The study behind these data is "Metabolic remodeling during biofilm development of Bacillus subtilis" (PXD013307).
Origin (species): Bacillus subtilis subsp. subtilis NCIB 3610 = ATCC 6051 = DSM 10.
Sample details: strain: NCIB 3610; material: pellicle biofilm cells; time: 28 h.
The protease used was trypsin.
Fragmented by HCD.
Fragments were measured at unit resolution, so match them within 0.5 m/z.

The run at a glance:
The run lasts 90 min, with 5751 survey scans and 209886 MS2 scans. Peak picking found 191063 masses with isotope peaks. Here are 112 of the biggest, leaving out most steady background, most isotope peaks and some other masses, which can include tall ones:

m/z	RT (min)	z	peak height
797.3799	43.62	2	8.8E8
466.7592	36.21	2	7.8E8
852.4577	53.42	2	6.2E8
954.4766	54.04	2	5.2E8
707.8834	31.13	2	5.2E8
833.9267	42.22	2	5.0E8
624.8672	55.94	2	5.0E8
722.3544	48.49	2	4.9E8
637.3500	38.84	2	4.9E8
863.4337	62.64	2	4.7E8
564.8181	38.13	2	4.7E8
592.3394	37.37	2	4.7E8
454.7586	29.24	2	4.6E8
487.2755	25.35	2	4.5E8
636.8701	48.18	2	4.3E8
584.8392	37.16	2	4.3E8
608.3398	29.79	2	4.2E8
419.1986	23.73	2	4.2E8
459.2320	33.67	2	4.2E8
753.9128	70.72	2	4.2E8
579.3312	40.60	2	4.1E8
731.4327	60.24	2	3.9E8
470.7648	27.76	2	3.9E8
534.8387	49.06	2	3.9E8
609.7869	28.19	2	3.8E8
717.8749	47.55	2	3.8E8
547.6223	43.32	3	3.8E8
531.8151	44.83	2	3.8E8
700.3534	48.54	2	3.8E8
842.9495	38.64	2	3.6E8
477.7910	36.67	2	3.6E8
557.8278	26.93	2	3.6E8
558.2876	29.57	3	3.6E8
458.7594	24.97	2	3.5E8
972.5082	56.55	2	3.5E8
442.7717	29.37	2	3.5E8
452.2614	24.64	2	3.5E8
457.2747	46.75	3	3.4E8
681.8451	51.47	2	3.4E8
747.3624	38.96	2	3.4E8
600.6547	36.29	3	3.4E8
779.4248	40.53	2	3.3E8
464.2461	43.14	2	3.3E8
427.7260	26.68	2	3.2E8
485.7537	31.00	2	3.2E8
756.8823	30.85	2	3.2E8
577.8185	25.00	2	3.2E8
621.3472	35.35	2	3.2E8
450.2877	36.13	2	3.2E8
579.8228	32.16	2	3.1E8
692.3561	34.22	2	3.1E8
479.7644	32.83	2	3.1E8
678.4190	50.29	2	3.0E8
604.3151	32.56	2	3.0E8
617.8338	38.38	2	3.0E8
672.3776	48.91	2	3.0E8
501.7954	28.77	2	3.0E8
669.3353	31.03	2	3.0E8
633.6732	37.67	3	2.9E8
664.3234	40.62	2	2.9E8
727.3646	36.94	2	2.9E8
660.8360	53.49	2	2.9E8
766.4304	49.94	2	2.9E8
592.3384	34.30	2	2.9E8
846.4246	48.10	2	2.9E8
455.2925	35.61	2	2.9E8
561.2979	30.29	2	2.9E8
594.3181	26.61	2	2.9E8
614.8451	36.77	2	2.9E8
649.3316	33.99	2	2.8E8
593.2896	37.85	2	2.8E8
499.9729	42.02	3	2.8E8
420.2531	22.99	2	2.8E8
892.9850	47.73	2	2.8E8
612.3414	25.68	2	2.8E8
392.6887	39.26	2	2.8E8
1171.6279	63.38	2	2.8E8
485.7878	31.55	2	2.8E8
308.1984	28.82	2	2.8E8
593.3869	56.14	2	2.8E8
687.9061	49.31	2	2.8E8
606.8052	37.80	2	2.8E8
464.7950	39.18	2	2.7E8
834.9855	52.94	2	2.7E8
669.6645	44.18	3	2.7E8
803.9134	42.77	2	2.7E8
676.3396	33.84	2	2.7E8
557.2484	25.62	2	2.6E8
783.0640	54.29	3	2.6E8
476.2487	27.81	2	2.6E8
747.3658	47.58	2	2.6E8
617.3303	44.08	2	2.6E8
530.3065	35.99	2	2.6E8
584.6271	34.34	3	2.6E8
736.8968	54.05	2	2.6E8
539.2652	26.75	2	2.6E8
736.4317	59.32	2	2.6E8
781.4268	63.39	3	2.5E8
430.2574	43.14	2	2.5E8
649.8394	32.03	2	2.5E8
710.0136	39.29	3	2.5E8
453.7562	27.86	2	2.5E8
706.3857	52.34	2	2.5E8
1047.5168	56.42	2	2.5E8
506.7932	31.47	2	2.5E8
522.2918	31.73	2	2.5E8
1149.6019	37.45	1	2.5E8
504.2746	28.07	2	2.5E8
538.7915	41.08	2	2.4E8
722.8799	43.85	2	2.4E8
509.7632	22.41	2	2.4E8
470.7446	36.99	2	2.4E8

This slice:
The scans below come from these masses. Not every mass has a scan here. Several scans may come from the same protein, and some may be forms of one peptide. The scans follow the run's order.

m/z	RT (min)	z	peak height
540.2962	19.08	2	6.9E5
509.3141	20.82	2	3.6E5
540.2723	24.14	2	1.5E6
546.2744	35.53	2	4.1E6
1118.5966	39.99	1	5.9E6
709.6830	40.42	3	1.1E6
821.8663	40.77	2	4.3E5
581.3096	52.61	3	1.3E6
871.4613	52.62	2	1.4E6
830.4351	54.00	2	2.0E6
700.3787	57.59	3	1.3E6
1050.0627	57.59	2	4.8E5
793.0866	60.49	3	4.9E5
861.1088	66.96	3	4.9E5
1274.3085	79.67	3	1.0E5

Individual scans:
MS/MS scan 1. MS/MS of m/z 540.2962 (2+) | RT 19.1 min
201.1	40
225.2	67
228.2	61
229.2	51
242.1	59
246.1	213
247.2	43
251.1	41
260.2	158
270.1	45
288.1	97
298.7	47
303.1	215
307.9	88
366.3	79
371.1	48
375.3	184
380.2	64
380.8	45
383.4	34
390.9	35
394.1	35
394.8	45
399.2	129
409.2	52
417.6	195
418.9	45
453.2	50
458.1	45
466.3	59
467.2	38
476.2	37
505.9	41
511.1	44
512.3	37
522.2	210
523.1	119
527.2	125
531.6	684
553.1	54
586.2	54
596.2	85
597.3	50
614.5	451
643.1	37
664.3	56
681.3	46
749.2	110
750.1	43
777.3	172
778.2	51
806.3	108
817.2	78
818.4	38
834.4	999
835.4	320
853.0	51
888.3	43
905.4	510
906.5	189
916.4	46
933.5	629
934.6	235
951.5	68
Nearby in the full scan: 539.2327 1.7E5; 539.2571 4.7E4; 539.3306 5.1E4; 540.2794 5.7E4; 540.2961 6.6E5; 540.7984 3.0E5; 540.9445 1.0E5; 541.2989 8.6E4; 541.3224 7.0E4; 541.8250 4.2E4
Call: RIEQSYGVK (99%)
Ion assignments:
a2	242.1
y2	246.1
b2	270.1
y3	303.1
b3	399.2
b7++	417.6
y4	466.3
b4	527.2
parent-H2O++	531.6
a5	586.2
b5-H2O	596.2
y6-NH3	664.3
y6	681.3
b6	777.3
b6 iso1	778.2
a7	806.3
b7	834.4
b7 iso1	835.4
b8-NH3	916.4
b8	933.5
b8 iso1	934.6

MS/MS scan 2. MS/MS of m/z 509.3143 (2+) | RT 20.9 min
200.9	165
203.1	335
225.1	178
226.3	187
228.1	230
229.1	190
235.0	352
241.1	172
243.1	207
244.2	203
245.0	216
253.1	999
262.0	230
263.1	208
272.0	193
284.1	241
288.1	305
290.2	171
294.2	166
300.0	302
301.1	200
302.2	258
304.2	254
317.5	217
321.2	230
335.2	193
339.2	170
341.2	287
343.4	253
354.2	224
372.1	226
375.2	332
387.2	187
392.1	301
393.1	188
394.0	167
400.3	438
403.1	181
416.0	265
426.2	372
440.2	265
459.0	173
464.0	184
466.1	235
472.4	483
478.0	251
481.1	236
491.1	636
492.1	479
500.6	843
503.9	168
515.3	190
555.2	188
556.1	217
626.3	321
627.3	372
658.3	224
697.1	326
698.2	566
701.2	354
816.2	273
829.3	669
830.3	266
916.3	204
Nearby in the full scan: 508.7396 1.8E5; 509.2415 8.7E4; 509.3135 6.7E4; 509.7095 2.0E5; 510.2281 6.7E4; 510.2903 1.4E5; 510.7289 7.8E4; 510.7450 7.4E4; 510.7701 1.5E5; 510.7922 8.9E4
Call: unknown

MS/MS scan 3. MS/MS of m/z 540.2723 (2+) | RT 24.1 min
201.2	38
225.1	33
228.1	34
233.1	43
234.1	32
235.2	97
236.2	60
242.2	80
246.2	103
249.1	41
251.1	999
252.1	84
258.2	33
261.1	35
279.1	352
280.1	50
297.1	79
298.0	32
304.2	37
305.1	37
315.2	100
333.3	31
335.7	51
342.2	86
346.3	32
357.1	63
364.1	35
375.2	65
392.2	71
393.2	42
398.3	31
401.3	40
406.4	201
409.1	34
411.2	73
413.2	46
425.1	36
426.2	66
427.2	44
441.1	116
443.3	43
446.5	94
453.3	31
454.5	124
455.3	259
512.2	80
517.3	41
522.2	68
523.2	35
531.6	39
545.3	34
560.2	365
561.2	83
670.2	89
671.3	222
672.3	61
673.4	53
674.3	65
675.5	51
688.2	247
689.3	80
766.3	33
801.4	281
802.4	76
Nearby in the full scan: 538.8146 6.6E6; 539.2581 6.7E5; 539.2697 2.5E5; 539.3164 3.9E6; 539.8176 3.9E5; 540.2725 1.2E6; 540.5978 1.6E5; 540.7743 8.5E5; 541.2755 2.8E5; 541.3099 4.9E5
Call: DYLQGQEVK (99%)
Ion assignments:
y2	246.2
a2	251.1
b2-H2O	261.1
b2	279.1
a3	364.1
y3	375.2
b3	392.2
y5	560.2
y5 iso1	561.2
y6-H2O	670.2
y6-NH3	671.3
y6-NH3 iso1	672.3
y6 or b6-NH3	688.2
y7	801.4
y7 iso1	802.4

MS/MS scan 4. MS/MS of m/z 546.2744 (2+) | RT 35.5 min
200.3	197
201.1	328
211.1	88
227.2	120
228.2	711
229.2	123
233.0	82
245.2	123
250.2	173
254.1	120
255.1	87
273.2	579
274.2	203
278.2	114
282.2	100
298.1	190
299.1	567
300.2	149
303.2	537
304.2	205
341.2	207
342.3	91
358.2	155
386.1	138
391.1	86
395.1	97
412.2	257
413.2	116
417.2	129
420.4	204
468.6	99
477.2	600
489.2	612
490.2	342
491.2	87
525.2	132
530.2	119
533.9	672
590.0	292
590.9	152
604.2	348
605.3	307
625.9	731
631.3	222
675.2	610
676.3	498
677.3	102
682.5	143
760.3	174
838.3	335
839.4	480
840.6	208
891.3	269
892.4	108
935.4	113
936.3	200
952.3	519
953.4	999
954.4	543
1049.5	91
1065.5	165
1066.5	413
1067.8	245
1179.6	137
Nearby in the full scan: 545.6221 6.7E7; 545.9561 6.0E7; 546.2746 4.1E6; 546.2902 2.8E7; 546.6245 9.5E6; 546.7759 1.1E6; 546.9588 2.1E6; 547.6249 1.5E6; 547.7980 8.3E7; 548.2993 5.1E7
Call: AEMETLLER (90%)
Ion assignments:
b2	201.1
y3	417.2
y4	530.2
y5	631.3
b6	675.2
y6	760.3
y7	891.3
y7 iso1	892.4

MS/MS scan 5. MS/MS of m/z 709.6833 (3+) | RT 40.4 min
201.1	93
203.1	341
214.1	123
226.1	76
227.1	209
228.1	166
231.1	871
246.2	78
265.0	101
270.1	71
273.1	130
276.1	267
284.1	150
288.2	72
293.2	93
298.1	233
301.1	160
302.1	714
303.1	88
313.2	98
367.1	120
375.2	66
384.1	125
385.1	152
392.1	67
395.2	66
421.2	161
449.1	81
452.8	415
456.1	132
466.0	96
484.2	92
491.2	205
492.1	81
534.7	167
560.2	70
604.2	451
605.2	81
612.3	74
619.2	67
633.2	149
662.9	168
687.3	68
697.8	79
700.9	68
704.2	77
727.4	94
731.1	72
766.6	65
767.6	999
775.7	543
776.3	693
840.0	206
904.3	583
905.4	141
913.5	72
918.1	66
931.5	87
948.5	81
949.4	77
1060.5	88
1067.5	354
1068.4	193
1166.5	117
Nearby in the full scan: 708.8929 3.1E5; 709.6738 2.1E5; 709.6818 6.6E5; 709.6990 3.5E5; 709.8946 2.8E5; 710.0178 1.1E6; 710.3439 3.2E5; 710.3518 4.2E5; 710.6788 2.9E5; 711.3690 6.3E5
Call: TEAFKPEASVYHYINMAR (99%)
Ion assignments:
a2	203.1
b2	231.1
b3-H2O	284.1
b3	302.1
a4	421.2
b4	449.1
y7++	452.8
y4	491.2
y4 iso1	492.1
y5	604.2
y5 iso1	605.2
b11++	612.3
y16+++	633.2
y11++	662.9
y12++	727.4
y6	767.6
y13++	776.3
y14++	840.0
y7	904.3
y7 iso1	905.4
y15++	913.5
b10	1060.5
y8	1067.5
y8 iso1	1068.4
y9	1166.5

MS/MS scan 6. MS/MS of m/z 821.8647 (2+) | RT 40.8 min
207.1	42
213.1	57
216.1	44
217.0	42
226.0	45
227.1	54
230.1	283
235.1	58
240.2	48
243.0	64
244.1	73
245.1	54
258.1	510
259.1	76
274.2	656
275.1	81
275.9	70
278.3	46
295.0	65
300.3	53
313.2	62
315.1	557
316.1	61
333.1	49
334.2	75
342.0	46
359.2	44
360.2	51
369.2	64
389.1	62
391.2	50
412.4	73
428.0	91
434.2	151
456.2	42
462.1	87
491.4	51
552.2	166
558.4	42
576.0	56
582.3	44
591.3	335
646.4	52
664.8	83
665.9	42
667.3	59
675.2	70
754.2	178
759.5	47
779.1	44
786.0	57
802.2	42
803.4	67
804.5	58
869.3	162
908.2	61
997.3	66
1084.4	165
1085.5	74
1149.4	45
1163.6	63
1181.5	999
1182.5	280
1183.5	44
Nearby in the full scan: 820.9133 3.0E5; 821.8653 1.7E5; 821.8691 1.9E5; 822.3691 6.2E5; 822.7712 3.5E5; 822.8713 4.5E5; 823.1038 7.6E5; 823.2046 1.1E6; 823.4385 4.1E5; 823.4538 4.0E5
Call: AWGFPSQDSDYDVR (99%)
Ion assignments:
a2	230.1
b2	258.1
y2	274.2
b3	315.1
y3	389.1
a4	434.2
b4	462.1
y4	552.2
y10++	591.3
b6	646.4
y11++	664.8
y5	667.3
y6	754.2
y7	869.3
y8	997.3
y9	1084.4
y9 iso1	1085.5
y10	1181.5
y10 iso1	1182.5

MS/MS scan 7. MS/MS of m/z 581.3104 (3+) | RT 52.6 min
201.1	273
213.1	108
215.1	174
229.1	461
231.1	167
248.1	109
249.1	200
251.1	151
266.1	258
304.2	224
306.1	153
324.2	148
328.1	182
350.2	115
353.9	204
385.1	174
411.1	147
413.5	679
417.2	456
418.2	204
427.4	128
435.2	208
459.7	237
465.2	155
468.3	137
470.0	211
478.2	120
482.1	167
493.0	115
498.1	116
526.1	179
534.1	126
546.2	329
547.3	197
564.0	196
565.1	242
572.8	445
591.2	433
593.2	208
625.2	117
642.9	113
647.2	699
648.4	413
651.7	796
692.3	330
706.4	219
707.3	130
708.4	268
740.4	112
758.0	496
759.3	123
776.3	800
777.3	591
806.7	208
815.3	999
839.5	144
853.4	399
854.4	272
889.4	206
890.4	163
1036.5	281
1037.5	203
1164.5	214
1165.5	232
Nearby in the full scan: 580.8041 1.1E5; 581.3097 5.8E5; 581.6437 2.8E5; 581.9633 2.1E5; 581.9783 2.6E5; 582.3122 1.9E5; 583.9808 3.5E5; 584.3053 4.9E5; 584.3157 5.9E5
Call: IDVIHQFIETEIER (99%)
Ion assignments:
a2	201.1
b2	229.1
y2	304.2
y5++	324.2
b3	328.1
b6++	353.9
y3	417.2
b7++	427.4
y4	546.2
y5	647.2
y10++	651.7
b6	706.4
b6 iso1	707.3
y6-NH3	759.3
y6	776.3
y13++	815.3
b7	853.4
b7 iso1	854.4
y7	889.4
y8	1036.5
y8 iso1	1037.5
y9	1164.5

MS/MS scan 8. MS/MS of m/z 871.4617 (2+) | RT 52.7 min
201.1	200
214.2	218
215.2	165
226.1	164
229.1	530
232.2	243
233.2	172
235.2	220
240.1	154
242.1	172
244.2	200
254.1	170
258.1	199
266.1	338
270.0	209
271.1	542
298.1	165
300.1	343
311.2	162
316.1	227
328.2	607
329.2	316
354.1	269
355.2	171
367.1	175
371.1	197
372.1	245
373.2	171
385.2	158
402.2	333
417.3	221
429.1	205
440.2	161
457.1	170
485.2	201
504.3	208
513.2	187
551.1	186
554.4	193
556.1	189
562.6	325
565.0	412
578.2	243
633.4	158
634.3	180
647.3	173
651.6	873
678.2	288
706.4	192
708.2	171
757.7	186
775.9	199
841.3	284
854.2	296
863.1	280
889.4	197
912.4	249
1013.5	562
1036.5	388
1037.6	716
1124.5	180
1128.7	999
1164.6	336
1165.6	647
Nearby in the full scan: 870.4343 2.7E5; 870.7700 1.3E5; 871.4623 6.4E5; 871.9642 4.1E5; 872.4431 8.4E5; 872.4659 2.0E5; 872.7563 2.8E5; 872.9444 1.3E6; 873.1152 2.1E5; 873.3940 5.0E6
The same neutral mass as scan 7, in a different charge state and at about the same time. Shared peaks include that scan's b3, b6, y3, y5, y7, y8, y9 and y10++.
Call: IDVIHQFIETEIER (99%)
Ion assignments:
a2	201.1
b2	229.1
a3	300.1
b3	328.2
y3	417.3
b5	578.2
y5	647.3
y10++	651.6
b6	706.4
y7	889.4
y8	1036.5
y9	1164.6

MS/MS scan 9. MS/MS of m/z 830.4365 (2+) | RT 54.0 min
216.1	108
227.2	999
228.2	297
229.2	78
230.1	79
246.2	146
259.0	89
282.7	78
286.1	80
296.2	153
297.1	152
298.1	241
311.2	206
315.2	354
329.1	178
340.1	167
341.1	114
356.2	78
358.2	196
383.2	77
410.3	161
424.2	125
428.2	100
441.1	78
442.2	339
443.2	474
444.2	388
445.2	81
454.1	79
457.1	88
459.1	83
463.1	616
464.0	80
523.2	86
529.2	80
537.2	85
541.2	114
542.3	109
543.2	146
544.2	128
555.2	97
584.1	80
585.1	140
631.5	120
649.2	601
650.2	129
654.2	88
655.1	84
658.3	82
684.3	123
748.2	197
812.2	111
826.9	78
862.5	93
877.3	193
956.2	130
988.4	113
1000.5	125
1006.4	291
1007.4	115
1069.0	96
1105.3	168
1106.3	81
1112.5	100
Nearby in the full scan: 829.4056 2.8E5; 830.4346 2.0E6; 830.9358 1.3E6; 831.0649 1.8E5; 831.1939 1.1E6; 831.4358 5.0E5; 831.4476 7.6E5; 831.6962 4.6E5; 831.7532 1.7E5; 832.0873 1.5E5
Call: LLLNTVEEVWKDGGS (99%)
Ion assignments:
b2	227.2
b3	340.1
b4	454.1
y5	463.1
y5 iso1	464.0
b5-H2O	537.2
b5	555.2
y6	649.2
y6 iso1	650.2
y7	748.2
y8	877.3
y9-H2O	988.4
y9	1006.4
y9 iso1	1007.4
y10	1105.3
y10 iso1	1106.3

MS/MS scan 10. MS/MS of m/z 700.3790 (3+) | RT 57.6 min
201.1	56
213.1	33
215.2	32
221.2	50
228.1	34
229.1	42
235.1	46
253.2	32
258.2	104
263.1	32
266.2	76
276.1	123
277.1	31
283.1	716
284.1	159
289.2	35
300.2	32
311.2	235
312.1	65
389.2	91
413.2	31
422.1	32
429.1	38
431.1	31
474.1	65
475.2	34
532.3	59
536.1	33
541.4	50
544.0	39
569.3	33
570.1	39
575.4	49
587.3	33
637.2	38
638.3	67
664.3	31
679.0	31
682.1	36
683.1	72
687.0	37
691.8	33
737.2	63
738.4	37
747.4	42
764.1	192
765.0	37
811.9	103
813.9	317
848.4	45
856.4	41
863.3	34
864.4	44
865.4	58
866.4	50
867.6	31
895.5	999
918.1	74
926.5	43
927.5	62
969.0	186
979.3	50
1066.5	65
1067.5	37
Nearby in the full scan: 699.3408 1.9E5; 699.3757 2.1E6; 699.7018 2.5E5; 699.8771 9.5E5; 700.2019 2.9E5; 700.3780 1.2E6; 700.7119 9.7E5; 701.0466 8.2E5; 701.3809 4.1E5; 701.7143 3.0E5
Call: YFYVLRPILAC[Carbamidomethyl]QWIEK (95%)
Ion assignments:
y2-H2O	258.2
y2	276.1
a2	283.1
b2	311.2
y3	389.2
b3	474.1
y4	575.4
y12++	764.1
y13++	813.9
y6	863.3

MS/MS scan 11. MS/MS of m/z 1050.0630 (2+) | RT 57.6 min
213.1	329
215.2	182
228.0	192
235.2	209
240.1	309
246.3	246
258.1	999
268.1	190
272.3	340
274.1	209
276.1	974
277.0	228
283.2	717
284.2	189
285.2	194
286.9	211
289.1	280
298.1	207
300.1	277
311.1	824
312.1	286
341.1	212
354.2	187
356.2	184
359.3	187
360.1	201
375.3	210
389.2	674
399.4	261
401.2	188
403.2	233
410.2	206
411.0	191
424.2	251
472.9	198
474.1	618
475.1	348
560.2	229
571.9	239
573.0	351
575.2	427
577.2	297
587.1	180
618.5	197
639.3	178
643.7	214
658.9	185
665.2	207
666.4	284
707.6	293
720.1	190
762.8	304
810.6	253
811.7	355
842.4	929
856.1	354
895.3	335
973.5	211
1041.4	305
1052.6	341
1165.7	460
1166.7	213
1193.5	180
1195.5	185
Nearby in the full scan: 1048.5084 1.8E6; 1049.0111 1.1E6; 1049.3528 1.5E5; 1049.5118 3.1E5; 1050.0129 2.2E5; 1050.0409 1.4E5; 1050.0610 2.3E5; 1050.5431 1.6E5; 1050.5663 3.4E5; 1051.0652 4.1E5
The same neutral mass as scan 10, at another charge and at about the same time. The peaks in common include scan 10's b2, b3, y2, y3 and y4.
Call: YFYVLRPILAC[Carbamidomethyl]QWIEK (99%)
Ion assignments:
y2	276.1
a2	283.2
b2	311.1
y3	389.2
b3	474.1
b4	573.0
y4	575.2
y11++	707.6
b6	842.4
b13++	856.1
y14++	895.3
parent-H2O++	1041.4
b8	1052.6
b9	1165.7
b9 iso1	1166.7

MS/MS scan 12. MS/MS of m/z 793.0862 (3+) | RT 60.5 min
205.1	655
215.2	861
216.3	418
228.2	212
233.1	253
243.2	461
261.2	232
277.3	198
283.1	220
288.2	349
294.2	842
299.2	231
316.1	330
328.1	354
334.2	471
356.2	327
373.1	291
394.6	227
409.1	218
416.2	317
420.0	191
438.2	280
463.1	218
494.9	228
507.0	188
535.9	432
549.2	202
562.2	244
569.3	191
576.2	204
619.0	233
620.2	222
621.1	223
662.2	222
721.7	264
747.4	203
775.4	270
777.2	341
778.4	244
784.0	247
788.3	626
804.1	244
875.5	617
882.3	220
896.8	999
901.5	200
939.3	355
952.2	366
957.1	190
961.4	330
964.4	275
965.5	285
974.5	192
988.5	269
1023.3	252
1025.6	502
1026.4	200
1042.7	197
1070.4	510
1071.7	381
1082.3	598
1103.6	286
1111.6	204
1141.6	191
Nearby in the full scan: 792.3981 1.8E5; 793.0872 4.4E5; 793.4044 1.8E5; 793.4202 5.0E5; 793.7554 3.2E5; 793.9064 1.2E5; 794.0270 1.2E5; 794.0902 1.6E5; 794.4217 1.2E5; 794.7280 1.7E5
Call: DVIEEPIHDLLDISGWELRK (90%)
Ion assignments:
b2	215.2
b3	328.1
y3	416.2
y8++	494.9
y18+++	721.7
y6	788.3
y7	875.5
y15++	896.8
y16++	961.4
y8	988.5
y17++	1025.6
y18++	1082.3
y9	1103.6

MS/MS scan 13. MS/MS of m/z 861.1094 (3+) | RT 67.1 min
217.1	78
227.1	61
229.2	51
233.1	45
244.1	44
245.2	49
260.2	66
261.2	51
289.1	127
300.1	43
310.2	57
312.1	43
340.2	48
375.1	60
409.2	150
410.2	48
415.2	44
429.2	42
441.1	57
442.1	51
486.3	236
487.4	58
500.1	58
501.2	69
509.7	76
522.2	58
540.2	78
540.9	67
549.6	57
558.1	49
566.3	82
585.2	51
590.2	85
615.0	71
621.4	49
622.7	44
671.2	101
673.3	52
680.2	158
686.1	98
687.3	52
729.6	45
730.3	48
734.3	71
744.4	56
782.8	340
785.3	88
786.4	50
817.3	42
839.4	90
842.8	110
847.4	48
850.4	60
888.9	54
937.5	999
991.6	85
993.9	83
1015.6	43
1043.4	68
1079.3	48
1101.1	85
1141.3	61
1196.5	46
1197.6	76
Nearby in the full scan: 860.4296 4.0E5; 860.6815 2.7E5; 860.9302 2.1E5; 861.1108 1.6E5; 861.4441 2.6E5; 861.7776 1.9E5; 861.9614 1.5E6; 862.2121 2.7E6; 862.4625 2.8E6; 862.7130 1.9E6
Call: HGTIPPMDFTVLMNELVAEPELK (99%)
Ion assignments:
y2	260.2
b4	409.2
b4 iso1	410.2
y4	486.3
y4 iso1	487.4
b11-H2O++ or b11-NH3++	590.2
y6	686.1
y6 iso1	687.3
b7	734.3
y7	785.3
y7 iso1	786.4
b15++	842.8
b11	1196.5

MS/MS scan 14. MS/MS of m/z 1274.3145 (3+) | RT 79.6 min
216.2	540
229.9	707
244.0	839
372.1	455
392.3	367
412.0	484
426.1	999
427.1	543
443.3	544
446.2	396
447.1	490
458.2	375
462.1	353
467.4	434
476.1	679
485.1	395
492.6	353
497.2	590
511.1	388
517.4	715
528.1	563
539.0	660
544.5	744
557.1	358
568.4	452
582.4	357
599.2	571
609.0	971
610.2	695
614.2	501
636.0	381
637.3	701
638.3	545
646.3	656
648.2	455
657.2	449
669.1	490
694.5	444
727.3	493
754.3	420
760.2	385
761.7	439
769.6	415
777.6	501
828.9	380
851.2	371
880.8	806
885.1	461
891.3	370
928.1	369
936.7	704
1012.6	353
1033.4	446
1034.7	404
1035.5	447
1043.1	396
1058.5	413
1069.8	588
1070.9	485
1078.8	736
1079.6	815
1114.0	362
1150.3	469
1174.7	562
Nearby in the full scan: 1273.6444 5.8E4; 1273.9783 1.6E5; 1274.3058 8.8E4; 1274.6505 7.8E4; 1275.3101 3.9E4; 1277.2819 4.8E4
Call: not identified

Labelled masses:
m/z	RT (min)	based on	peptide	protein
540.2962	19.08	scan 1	RIEQSYGVK	ycgL
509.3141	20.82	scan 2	unassigned	-
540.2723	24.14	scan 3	DYLQGQEVK	ycgL
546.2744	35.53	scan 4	AEMETLLER	ycgL
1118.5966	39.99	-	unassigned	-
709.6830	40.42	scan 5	TEAFKPEASVYHYINMAR	ycgL
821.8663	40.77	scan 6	AWGFPSQDSDYDVR	ycgL
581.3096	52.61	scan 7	IDVIHQFIETEIER	ycgL
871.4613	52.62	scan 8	IDVIHQFIETEIER	ycgL
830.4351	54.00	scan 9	LLLNTVEEVWKDGGS	ycgL
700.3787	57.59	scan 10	YFYVLRPILAC[Carbamidomethyl]QWIEK	ycgL
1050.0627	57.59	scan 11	YFYVLRPILAC[Carbamidomethyl]QWIEK	ycgL
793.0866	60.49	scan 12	DVIEEPIHDLLDISGWELRK	ycgL
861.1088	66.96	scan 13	HGTIPPMDFTVLMNELVAEPELK	ycgL
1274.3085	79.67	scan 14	unassigned	-

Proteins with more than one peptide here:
- Scans 1, 3, 4, 5, 6, 7, 8, 9, 10, 11, 12 and 13: 10 peptides of Uncharacterized protein YcgL (ycgL, P94389). These scans cover residues 11-19, 30-43, 61-80, 117-134, 139-147, 151-198, 211-224 and 246-260 of its 260 residues.